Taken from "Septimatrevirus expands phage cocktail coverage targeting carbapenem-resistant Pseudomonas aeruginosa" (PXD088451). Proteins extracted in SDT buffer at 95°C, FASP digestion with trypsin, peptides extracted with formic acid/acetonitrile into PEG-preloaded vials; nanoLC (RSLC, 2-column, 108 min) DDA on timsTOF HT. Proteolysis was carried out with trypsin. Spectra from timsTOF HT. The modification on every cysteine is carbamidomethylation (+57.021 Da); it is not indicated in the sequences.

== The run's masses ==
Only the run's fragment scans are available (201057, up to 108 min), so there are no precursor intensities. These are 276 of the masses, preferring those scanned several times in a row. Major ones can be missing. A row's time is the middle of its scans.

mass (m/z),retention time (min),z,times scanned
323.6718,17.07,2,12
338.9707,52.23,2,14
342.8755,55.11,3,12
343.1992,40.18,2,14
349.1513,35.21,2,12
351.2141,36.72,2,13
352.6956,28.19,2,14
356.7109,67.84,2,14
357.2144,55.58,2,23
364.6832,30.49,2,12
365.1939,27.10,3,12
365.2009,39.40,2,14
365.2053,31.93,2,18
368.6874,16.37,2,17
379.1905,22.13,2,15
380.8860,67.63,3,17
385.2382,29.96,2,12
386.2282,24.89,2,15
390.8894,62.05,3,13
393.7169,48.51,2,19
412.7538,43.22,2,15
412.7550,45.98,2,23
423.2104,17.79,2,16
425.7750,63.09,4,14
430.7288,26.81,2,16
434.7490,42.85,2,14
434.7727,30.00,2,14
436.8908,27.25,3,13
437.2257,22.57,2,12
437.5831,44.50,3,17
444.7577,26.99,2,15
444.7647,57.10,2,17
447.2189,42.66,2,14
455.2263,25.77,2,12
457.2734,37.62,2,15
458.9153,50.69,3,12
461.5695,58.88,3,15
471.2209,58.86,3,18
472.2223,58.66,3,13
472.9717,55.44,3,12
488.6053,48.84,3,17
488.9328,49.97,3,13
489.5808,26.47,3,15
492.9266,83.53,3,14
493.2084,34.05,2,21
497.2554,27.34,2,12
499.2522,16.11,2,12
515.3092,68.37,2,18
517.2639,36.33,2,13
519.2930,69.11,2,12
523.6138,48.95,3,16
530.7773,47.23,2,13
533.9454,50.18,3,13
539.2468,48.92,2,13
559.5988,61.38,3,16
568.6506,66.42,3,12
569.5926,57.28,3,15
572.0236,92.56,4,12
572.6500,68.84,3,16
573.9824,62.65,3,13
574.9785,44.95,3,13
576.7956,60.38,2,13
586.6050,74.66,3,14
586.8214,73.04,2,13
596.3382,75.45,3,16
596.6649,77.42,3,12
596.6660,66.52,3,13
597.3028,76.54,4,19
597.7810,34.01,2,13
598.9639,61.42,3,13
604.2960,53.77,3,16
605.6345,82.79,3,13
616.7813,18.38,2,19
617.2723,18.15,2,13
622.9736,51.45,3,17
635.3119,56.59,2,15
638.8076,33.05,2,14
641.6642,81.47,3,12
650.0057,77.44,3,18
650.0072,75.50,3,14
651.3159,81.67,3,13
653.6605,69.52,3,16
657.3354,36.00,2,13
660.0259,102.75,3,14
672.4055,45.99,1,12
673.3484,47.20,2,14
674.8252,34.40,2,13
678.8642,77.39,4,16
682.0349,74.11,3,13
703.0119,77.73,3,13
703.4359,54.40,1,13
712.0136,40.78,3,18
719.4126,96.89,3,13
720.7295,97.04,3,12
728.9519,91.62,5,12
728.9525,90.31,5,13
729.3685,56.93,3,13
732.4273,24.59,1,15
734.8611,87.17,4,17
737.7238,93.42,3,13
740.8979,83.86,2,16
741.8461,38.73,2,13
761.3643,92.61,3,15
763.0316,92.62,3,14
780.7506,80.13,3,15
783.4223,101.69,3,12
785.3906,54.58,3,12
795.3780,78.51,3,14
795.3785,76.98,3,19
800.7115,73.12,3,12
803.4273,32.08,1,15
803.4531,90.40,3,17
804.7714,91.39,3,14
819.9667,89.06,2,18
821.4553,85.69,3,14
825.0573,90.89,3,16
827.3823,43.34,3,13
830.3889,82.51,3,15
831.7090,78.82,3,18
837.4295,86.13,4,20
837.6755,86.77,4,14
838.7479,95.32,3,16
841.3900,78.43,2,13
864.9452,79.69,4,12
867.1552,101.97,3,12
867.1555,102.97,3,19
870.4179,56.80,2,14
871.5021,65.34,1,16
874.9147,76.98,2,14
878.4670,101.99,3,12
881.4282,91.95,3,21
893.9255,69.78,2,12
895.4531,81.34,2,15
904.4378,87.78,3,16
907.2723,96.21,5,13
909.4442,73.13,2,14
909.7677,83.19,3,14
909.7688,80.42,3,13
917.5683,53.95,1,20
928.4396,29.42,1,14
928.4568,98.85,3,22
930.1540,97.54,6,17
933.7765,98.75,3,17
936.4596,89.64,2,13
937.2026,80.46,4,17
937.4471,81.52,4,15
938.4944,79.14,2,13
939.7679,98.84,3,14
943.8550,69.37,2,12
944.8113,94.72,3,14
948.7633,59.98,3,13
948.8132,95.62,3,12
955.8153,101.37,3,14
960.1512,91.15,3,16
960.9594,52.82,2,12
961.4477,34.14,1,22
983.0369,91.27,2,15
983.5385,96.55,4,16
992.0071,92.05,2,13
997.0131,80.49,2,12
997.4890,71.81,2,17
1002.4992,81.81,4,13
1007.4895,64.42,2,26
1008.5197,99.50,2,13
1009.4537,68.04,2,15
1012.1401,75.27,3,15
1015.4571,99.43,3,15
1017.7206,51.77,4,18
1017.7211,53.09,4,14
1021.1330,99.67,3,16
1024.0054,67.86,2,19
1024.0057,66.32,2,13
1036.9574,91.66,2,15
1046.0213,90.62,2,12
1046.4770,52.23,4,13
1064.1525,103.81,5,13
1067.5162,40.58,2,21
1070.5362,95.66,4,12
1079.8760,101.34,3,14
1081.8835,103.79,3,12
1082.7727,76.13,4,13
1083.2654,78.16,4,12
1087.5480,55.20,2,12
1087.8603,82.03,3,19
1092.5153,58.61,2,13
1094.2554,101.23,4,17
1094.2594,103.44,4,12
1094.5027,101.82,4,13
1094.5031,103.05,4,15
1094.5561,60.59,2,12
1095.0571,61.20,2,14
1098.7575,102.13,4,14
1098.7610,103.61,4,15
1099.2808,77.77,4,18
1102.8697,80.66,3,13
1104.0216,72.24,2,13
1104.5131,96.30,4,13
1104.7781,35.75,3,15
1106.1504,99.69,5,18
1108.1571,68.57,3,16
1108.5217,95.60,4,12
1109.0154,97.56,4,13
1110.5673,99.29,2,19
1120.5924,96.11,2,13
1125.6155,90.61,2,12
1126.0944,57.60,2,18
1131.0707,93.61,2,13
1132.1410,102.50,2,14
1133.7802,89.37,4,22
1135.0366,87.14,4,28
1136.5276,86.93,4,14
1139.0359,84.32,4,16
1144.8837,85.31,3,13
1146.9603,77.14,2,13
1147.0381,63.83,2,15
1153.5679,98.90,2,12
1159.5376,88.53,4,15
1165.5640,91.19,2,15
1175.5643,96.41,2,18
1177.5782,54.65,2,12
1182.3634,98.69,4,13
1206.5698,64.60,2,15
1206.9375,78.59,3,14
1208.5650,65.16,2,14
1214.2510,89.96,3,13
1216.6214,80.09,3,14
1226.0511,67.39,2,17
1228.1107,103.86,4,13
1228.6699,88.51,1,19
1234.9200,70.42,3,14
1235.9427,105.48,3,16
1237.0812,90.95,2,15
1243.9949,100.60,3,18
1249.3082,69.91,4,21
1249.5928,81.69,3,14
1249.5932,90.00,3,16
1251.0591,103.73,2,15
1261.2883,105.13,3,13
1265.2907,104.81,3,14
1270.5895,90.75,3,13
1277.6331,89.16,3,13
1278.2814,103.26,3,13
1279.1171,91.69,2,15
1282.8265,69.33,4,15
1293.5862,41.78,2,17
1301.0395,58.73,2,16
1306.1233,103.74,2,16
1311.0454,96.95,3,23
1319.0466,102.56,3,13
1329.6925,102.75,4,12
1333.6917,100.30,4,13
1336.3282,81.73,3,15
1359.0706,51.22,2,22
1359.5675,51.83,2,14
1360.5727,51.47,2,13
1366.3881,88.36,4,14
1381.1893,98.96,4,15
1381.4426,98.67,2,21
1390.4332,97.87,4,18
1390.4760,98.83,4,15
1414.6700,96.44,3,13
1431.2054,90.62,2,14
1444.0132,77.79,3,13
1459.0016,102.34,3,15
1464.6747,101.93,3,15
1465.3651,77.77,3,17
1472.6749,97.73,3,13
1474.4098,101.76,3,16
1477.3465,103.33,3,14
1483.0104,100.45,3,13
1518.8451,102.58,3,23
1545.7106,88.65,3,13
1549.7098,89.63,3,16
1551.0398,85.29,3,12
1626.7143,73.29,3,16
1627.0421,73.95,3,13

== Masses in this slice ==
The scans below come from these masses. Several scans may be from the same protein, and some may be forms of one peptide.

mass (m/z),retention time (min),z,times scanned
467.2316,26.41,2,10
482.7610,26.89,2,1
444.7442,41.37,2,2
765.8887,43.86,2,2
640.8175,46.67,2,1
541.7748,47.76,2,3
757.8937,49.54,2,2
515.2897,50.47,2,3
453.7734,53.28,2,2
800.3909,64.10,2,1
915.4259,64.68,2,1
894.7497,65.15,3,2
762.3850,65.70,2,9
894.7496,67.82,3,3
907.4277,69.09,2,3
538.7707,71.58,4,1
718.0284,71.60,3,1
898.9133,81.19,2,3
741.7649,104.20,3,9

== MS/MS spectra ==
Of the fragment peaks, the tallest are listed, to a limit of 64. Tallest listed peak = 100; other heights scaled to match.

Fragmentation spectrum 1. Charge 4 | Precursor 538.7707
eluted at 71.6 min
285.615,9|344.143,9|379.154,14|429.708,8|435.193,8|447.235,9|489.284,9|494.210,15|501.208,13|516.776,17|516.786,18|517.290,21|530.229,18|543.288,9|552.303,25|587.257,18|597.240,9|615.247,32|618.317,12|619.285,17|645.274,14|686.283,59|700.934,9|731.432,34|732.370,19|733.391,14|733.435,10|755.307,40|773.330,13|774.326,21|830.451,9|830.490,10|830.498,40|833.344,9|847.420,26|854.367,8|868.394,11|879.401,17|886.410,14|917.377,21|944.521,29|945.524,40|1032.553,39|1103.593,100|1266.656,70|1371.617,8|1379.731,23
Shortlist: {"TDHFNASLYASDVEDVLKK": "99%"}
Interpreted peaks: int. DVE (344.143) | b8-NH3^2+ (435.193) | b4 (501.208) | y9^2+ (516.786) | y9^2+ iso1 (517.290) | y10-H2O^2+ (543.288) | y10^2+ (552.303) | a5 (587.257) | b5-H2O (597.240) | b5 (615.247) | b6 (686.283) | y6 (731.432) | b7-H2O (755.307) | b7 (773.330) | y7 (830.498) | b15^2+ (833.344) | b8-H2O (868.394) | b8 (886.410) | y8 (945.524) | y9 (1032.553) | y10 (1103.593) | y11 (1266.656) | y12 (1379.731)

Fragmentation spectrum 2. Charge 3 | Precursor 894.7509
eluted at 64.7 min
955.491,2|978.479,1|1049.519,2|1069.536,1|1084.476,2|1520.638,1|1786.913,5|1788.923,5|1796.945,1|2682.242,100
Shortlist: {"RNDDNTWTVTMADLAN(+0.98)GDKETSVK": "50%"}
Interpreted peaks: y9 (978.479) | y10 (1049.519) | b9-H2O (1084.476) | b13 (1520.638) | prec (2682.242)

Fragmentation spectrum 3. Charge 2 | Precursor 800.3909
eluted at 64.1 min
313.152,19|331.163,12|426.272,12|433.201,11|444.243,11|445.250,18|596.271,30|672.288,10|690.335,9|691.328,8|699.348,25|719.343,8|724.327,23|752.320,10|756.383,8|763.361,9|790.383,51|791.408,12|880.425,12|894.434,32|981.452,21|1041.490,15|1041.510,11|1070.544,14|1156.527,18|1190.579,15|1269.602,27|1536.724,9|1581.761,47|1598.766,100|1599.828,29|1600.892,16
Shortlist: {"TTQLDFGLQYNGDK": "99%"}
Interpreted peaks: b3-H2O (313.152) | b3 (331.163) | y4 (433.201) | b4 (444.243) | y5 (596.271) | y12-H2O^2+ (690.335) | y12^2+ (699.348) | y6 (724.327) | b7 (763.361) | y8 (894.434) | y9 (1041.490) | y10 (1156.527) | y11 (1269.602)

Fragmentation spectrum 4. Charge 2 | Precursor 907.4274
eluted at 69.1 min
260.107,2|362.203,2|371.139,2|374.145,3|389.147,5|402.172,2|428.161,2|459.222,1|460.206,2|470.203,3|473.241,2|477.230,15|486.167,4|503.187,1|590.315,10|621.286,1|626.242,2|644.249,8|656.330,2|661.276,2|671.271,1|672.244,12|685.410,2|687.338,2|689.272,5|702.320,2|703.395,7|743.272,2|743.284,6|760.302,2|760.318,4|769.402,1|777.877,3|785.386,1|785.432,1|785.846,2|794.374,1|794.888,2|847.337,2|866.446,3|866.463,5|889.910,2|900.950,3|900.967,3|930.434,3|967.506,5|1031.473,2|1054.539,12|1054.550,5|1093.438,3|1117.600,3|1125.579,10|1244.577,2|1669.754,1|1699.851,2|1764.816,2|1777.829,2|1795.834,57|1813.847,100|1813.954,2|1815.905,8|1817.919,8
Shortlist: {"QMEGGWASTYLIDQSK": "99%"}
Interpreted peaks: b2 (260.107) | y3 (362.203) | b3-H2O (371.139) | b3 (389.147) | b4-H2O (428.161) | y4-H2O (459.222) | y4-NH3 (460.206) | y4 (477.230) | b5-NH3 (486.167) | b5 (503.187) | y5 (590.315) | y11^2+ (656.330) | a6 (661.276) | b6-H2O (671.271) | b6-NH3 (672.244) | b6 (689.272) | y6 (703.395) | b7-NH3 (743.284) | b7 (760.302) | y14^2+ (777.877) | b8 (847.337) | y7 (866.463) | y8 (967.506) | y9 (1054.539) | b10-H2O (1093.438) | y10 (1125.579) | prec (1813.847)

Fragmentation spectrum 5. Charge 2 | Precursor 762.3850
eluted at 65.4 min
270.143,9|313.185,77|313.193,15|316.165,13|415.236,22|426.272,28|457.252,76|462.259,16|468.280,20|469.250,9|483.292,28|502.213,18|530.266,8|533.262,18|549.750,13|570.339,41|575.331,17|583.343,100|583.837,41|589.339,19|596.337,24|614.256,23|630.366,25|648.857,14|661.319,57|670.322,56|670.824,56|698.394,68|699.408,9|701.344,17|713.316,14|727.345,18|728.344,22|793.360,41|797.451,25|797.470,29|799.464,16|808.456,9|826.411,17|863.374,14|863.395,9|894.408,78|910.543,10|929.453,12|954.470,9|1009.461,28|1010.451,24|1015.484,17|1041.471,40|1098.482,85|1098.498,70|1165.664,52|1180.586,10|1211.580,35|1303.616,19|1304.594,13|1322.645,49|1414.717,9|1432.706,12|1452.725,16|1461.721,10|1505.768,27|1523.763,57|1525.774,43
Shortlist: {"AIQLGFTDSESLDK": "99%"}
Interpreted peaks: b3 (313.185) | b4 (426.272) | y4 (462.259) | b5 (483.292) | y10^2+ (549.750) | b6 (630.366) | y12-H2O^2+ (661.319) | y12^2+ (670.322) | y12^2+ iso1 (670.824) | y7 (793.360) | y8 (894.408) | y9 (1041.471) | y10 (1098.498) | y11 (1211.580) | y13 (1452.725) | prec (1523.763)

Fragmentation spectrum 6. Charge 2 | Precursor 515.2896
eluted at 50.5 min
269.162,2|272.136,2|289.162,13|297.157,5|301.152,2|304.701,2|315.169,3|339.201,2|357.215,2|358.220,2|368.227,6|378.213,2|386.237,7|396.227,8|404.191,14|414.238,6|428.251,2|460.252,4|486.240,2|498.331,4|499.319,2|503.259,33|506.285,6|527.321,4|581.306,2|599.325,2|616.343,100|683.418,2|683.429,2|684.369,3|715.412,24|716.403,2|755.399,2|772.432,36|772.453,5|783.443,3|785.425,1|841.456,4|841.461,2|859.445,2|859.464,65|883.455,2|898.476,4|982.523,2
Shortlist: {"GLSGVLVDNR": "99%"}
Interpreted peaks: y2-NH3 (272.136) | y2 (289.162) | b4-H2O (297.157) | b4 (315.169) | int. LSGV (357.215) | y7-NH3^2+ (378.213) | b5-H2O (396.227) | y3 (404.191) | b5 (414.238) | y4 (503.259) | prec-H2O^2+ (506.285) | b6 (527.321) | y5-NH3 (599.325) | y5 (616.343) | y6 (715.412) | y7-NH3 (755.399) | y7 (772.432) | y8-H2O (841.456) | y8 (859.464)

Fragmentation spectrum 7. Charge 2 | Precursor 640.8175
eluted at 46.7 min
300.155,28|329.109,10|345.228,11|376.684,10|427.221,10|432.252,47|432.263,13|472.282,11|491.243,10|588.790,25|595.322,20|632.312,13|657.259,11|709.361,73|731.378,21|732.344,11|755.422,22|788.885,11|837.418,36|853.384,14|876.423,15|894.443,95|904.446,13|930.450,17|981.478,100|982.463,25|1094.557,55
Shortlist: {"DALSGQNYSLGR": "99%"}
Interpreted peaks: b3 (300.155) | y3 (345.228) | y4 (432.252) | y9^2+ (491.243) | y5 (595.322) | prec-NH3^2+ (632.312) | y6 (709.361) | y7 (837.418) | y8-H2O (876.423) | y8 (894.443) | y9 (981.478) | y10 (1094.557)

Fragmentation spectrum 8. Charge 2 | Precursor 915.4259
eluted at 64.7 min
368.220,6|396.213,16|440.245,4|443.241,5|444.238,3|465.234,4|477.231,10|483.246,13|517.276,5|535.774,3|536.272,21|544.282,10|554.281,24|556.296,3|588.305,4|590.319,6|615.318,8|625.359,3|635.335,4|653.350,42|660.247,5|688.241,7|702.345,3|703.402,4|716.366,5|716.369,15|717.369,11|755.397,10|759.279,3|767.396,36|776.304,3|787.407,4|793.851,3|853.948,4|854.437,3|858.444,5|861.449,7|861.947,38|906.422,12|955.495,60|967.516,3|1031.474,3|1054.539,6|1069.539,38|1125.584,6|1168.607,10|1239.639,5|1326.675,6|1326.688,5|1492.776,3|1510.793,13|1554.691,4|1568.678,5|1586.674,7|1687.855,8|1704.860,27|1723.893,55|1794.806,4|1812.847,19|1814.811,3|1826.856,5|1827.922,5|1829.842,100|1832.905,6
Compared with scan 4, this peptide measures about 16.00 Da heavier. The peaks in common include that scan's y4, y5, y6, y8, y9 and y10. Shifted by that mass: scan 4's b7 to 776.304.
Shortlist: {"QM(+15.99)EGGWASTYLIDQSK": "90%"}
Interpreted peaks: y4 (477.231) | y10-H2O^2+ (554.281) | y5 (590.319) | b6-NH3 (688.241) | y6 (703.402) | b7-NH3 (759.279) | b7 (776.304) | prec-H2O^2+ (906.422) | y8 (967.516) | y9 (1054.539) | y10 (1125.584) | prec (1829.842)

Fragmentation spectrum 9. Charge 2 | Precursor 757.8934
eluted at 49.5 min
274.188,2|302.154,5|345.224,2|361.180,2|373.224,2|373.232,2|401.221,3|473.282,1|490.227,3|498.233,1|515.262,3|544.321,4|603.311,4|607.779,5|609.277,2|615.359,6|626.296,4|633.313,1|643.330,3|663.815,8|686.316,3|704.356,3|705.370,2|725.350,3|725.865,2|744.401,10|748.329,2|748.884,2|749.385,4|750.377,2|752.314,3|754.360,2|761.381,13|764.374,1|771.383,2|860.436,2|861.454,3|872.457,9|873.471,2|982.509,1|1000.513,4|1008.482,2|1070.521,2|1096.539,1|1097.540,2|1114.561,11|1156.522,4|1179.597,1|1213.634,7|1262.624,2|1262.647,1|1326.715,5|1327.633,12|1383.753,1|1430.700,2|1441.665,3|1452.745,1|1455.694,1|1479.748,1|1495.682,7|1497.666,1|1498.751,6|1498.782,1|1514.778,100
Shortlist: {"MGLVNQQEAAQAVR": "99%"}
Interpreted peaks: y2 (274.188) | b3 (302.154) | y3 (345.224) | b4 (401.221) | y4 (473.282) | b5-NH3 (498.233) | b5 (515.262) | y5 (544.321) | y6 (615.359) | b6-NH3 (626.296) | b6 (643.330) | y7 (744.401) | prec-H2O^2+ (748.884) | prec-NH3^2+ (749.385) | b7-NH3 (754.360) | b7 (771.383) | y8 (872.457) | y9-H2O (982.509) | y9 (1000.513) | y10-H2O (1096.539) | y10-NH3 (1097.540) | y10 (1114.561) | y11 (1213.634) | y12 (1326.715) | y13 (1383.753) | prec (1514.778)

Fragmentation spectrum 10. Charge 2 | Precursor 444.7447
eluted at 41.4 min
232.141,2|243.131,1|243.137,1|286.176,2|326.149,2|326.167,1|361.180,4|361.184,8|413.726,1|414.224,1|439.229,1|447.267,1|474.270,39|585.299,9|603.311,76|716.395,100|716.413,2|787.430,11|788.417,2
Shortlist: {"TALELEGR": "99%"}
Interpreted peaks: y2 (232.141) | b3 (286.176) | y3 (361.184) | y4 (474.270) | y5-H2O (585.299) | y5 (603.311) | y6 (716.395) | y7 (787.430)

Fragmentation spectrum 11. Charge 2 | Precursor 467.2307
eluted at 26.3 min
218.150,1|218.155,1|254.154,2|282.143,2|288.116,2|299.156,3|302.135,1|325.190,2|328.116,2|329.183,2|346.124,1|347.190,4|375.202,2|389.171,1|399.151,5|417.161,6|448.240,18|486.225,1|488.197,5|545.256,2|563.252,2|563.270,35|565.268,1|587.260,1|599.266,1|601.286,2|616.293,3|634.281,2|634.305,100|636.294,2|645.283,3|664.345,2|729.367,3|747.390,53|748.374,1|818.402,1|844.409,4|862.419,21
Shortlist: {"ADLADTEAK": "99%"}
Interpreted peaks: y2 (218.150) | y5^2+ (282.143) | int. TEA (302.135) | int. DTE-H2O (328.116) | y3-H2O (329.183) | int. DTE (346.124) | y3 (347.190) | int. ADTE (417.161) | y4 (448.240) | b5 (486.225) | y5-H2O (545.256) | y5 (563.270) | b6 (587.260) | y6-H2O (616.293) | y6 (634.305) | y7-H2O (729.367) | y7 (747.390) | y8-H2O (844.409) | y8 (862.419)

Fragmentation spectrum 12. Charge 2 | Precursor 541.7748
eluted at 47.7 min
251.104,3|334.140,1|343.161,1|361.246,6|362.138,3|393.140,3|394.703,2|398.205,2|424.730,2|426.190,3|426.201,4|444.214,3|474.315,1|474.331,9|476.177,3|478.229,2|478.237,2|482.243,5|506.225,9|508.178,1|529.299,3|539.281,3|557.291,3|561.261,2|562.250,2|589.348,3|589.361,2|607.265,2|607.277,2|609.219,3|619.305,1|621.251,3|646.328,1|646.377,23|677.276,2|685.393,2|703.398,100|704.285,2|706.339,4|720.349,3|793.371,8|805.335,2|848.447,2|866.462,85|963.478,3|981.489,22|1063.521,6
Shortlist: {"TDYGGDITLK": "99%"}
Interpreted peaks: int. GGDI (343.161) | y3 (361.246) | b3-H2O (362.138) | int. DYGG (393.140) | y8-H2O^2+ (424.730) | y4 (474.331) | b5-H2O (476.177) | y9-H2O^2+ (482.243) | y5 (589.361) | b6 (609.219) | y6 (646.377) | y7-H2O (685.393) | y7 (703.398) | b7-H2O (704.285) | b8-H2O (805.335) | y8-H2O (848.447) | y8 (866.462) | y9-H2O (963.478) | y9 (981.489)

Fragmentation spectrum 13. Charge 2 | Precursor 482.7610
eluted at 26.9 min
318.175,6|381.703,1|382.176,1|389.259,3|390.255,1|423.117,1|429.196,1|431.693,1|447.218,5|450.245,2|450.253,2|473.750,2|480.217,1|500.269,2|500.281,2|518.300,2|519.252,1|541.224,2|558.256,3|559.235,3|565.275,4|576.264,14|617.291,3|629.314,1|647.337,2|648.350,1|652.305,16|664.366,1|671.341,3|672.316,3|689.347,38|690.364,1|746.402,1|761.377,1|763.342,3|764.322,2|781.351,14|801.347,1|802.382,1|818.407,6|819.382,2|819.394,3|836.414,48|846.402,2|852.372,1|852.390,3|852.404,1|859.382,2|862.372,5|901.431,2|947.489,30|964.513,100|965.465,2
Shortlist: {"KFLEENGK": "99%"}
Interpreted peaks: y3 (318.175) | b3 (389.259) | y4 (447.218) | prec-H2O^2+ (473.750) | b4-H2O (500.281) | b4 (518.300) | y5-H2O (558.256) | y5-NH3 (559.235) | y5 (576.264) | b5 (647.337) | y6-H2O (671.341) | y6-NH3 (672.316) | y6 (689.347) | b6 (761.377) | b7 (818.407) | y7-NH3 (819.394) | y7 (836.414) | prec (964.513)

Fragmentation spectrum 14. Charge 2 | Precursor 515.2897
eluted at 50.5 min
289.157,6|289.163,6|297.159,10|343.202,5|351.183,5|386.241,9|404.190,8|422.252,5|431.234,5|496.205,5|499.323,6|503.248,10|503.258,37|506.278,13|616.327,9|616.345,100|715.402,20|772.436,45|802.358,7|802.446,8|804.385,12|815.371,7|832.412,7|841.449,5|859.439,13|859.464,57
The same precursor as scan 6 and at about the same time. Recurring here: scan 6's y2, y3, y4, y5, y7 and y8.
Shortlist: {"GLSGVLVDNR": "99%"}
Interpreted peaks: y2 (289.163) | b4-H2O (297.159) | y3 (404.190) | y4 (503.258) | y5 (616.345) | y7 (772.436) | y8-H2O (841.449) | y8 (859.464)

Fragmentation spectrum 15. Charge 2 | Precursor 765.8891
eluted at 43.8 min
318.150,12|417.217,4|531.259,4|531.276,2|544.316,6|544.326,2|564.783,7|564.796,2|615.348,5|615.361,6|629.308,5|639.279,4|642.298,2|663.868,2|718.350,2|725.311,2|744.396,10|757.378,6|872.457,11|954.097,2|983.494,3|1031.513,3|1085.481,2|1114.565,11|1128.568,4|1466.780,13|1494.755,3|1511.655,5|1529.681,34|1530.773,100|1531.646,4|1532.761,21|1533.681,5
Compared with scan 9, this peptide measures about 15.99 Da heavier. Shared peaks include that scan's y5, y6, y7, y8 and y10. Shifted by that mass: that scan's b3 to 318.150, b4 to 417.217, b5 to 531.259.
Shortlist: {"M(+15.99)GLVNQQEAAQAVR": "99%"}
Interpreted peaks: b3 (318.150) | b4 (417.217) | b5 (531.259) | y5 (544.316) | y6 (615.361) | b6-NH3 (642.298) | y12^2+ (663.868) | y7 (744.396) | prec-NH3^2+ (757.378) | y8 (872.457) | y9-NH3 (983.494) | y10 (1114.565) | prec (1530.773)

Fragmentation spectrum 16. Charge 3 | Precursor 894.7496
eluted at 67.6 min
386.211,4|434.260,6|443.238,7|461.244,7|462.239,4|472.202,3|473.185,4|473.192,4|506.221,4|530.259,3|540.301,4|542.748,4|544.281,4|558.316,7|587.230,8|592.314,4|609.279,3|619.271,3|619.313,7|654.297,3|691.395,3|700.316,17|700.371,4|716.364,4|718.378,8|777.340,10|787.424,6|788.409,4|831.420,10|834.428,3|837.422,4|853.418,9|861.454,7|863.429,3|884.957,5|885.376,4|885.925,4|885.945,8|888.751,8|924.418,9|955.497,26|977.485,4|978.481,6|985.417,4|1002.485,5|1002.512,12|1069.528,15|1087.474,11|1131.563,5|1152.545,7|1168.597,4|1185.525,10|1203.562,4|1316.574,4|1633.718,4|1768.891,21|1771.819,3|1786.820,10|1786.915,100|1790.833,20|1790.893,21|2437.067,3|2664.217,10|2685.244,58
Shortlist: {"RNDDNTWTVTMADLAN(+0.98)GDKETSVK": "50%"}
Interpreted peaks: y4 (434.260) | b9-H2O^2+ (542.748) | y6 (691.395) | y7-H2O (788.409) | y16-H2O^2+ (831.420) | prec-H2O^3+ (888.751) | y9 (978.481) | b8-H2O (985.417) | b10-H2O (1185.525) | b10 (1203.562) | b11-H2O (1316.574) | b14 (1633.718) | b22 (2437.067)

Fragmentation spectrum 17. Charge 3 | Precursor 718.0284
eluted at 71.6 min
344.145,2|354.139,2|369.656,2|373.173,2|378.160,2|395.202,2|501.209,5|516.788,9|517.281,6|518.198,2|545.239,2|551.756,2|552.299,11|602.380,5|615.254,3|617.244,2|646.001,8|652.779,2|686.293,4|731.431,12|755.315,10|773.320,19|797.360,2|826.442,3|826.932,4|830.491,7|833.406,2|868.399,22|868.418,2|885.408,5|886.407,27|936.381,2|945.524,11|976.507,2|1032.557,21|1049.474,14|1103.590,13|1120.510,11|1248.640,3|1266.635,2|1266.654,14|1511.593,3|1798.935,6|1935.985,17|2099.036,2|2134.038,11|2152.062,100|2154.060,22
Same neutral mass as scan 1, at another charge and at about the same time. Recurring here: scan 1's y6, y7, y8, y9, y9^2+, y10, y10^2+ and y11.
Shortlist: {"TDHFNASLYASDVEDVLKK": "99%"}
Interpreted peaks: int. DVE (344.145) | b3 (354.139) | int. ASDV (373.173) | b7-H2O^2+ (378.160) | b4 (501.209) | y9^2+ (516.788) | b10-H2O^2+ (551.756) | y10^2+ (552.299) | y5 (602.380) | b5 (615.254) | y17^3+ (646.001) | b12-H2O^2+ (652.779) | b6 (686.293) | y6 (731.431) | b7-H2O (755.315) | b7 (773.320) | y15^2+ (826.442) | y7 (830.491) | b8-H2O (868.399) | b8 (886.407) | y8 (945.524) | y9 (1032.557) | b9 (1049.474) | y10 (1103.590) | b10 (1120.510) | y11-H2O (1248.640) | y11 (1266.654) | y16 (1798.935) | y17 (1935.985) | prec (2152.062)

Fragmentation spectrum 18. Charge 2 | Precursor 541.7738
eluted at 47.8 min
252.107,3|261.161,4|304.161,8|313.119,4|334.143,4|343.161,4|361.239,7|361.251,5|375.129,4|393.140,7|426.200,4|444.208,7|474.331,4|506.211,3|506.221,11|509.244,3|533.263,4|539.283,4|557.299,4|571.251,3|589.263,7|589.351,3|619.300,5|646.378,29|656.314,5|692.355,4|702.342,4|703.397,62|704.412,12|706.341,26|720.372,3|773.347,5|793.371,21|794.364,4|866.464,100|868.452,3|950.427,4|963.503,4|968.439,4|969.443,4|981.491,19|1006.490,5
Same precursor as scan 12 and at about the same time. Shared peaks include scan 12's y3, y4, y5, y6, y7, y8 and y9.
Shortlist: {"TDYGGDITLK": "99%"}
Interpreted peaks: int. GGDI (343.161) | y3 (361.239) | int. DYGG (393.140) | y4 (474.331) | prec-NH3^2+ (533.263) | y5 (589.351) | y6 (646.378) | y7 (703.397) | y8 (866.464) | y9 (981.491)

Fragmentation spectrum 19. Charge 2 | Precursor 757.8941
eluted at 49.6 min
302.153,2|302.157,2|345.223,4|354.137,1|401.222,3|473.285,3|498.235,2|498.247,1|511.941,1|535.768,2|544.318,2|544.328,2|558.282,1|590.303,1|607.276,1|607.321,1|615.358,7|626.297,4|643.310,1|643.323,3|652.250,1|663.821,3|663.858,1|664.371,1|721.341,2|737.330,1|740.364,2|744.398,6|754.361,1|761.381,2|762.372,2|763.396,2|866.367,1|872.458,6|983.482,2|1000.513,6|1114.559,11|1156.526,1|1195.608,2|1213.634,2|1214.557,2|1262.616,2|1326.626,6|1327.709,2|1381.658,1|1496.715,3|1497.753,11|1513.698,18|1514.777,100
The same precursor as scan 9 and at about the same time. The peaks in common include scan 9's y4, y5, y6, y7, y8, y9, y10 and y11.
Shortlist: {"MGLVNQQEAAQAVR": "99%"}
Interpreted peaks: b3 (302.153) | y3 (345.223) | b4 (401.222) | y4 (473.285) | b5-NH3 (498.235) | y5 (544.318) | y11^2+ (607.321) | y6 (615.358) | b6-NH3 (626.297) | b6 (643.323) | y12^2+ (663.858) | y7 (744.398) | b7-NH3 (754.361) | y8 (872.458) | y9-NH3 (983.482) | y9 (1000.513) | y10 (1114.559) | y11-H2O (1195.608) | y11 (1213.634) | prec (1514.777)

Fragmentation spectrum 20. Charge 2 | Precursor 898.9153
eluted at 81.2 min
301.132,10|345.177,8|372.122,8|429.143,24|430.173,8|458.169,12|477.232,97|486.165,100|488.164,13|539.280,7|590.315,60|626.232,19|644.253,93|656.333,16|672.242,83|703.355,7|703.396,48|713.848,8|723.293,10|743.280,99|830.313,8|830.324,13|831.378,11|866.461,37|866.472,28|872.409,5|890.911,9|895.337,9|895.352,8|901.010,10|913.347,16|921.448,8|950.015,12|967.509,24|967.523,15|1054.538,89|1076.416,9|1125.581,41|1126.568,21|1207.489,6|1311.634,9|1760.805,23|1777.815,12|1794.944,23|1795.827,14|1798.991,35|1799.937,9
Relative to scan 4, the neutral mass is about 17.02 Da lighter. The peaks in common include that scan's y4, y5, y6, y7, y8, y9, y10 and y11^2+. Shifted by that mass: that scan's b3 to 372.122, b5 to 486.165, b6 to 672.242, b7 to 743.280, b8 to 830.313.
Shortlist: {"(-17.03)-QMEGGWASTYLIDQSK": "99%"}
Interpreted peaks: y3-NH3 (345.177) | b3 (372.122) | b4 (429.143) | int. EGGW (430.173) | a5 (458.169) | y4 (477.232) | b5 (486.165) | y5 (590.315) | a6 (644.253) | y11^2+ (656.333) | b6 (672.242) | y6 (703.396) | b7 (743.280) | b8 (830.313) | y7 (866.461) | b9-H2O (913.347) | y8 (967.509) | y9 (1054.538) | b10-H2O (1076.416) | y10 (1125.581)

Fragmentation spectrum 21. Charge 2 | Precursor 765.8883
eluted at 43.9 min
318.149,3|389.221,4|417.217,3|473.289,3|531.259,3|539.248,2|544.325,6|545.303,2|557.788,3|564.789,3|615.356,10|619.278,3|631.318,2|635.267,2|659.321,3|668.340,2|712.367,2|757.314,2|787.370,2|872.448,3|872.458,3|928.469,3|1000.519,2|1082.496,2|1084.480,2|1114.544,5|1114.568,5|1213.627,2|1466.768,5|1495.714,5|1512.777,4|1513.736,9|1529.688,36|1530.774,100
Same precursor as scan 15 and at about the same time. Shared peaks include scan 15's b3, b4, b5, y5, y6, y8 and y10.
Shortlist: {"M(+15.99)GLVNQQEAAQAVR": "99%"}
Interpreted peaks: b3 (318.149) | a4 (389.221) | b4 (417.217) | y4 (473.289) | b5 (531.259) | y5 (544.325) | y10^2+ (557.788) | y6 (615.356) | b6 (659.321) | b7 (787.370) | y8 (872.458) | y9 (1000.519) | y10 (1114.568) | y11 (1213.627) | prec (1530.774)

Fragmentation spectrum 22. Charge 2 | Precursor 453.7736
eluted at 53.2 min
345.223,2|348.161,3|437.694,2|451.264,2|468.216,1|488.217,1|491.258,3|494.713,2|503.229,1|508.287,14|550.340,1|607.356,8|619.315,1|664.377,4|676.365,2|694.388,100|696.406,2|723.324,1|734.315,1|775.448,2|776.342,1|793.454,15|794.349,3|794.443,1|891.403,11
Shortlist: {"IVSVYGIR": "99%"}
Interpreted peaks: y3 (345.223) | y4-NH3 (491.258) | y4 (508.287) | y5 (607.356) | y6 (694.388) | y7-H2O (775.448) | y7 (793.454)

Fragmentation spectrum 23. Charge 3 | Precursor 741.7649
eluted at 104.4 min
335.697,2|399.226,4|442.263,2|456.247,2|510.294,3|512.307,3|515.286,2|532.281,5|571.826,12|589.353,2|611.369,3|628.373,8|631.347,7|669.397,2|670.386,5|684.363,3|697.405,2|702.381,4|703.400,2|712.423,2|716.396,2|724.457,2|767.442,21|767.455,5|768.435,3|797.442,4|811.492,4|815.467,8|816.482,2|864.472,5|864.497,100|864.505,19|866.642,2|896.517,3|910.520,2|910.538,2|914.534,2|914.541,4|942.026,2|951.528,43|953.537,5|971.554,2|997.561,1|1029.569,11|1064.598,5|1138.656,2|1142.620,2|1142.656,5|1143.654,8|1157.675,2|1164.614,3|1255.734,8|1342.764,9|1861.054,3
Shortlist: no confident match

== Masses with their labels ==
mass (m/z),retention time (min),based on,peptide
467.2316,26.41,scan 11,ADLADTEAK
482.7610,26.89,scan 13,KFLEENGK
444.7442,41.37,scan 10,TALELEGR
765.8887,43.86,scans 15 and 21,M(+15.99)GLVNQQEAAQAVR
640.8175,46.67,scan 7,DALSGQNYSLGR
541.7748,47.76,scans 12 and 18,TDYGGDITLK
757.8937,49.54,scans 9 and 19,MGLVNQQEAAQAVR
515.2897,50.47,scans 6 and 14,GLSGVLVDNR
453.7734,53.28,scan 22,IVSVYGIR
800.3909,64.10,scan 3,TTQLDFGLQYNGDK
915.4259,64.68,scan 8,QM(+15.99)EGGWASTYLIDQSK
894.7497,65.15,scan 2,RNDDNTWTVTMADLAN(+0.98)GDKETSVK (uncertain)
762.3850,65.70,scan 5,AIQLGFTDSESLDK
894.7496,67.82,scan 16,RNDDNTWTVTMADLAN(+0.98)GDKETSVK (uncertain)
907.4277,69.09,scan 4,QMEGGWASTYLIDQSK
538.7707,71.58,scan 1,TDHFNASLYASDVEDVLKK
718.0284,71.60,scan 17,TDHFNASLYASDVEDVLKK
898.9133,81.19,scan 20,(-17.03)-QMEGGWASTYLIDQSK
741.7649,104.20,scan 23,unlabelled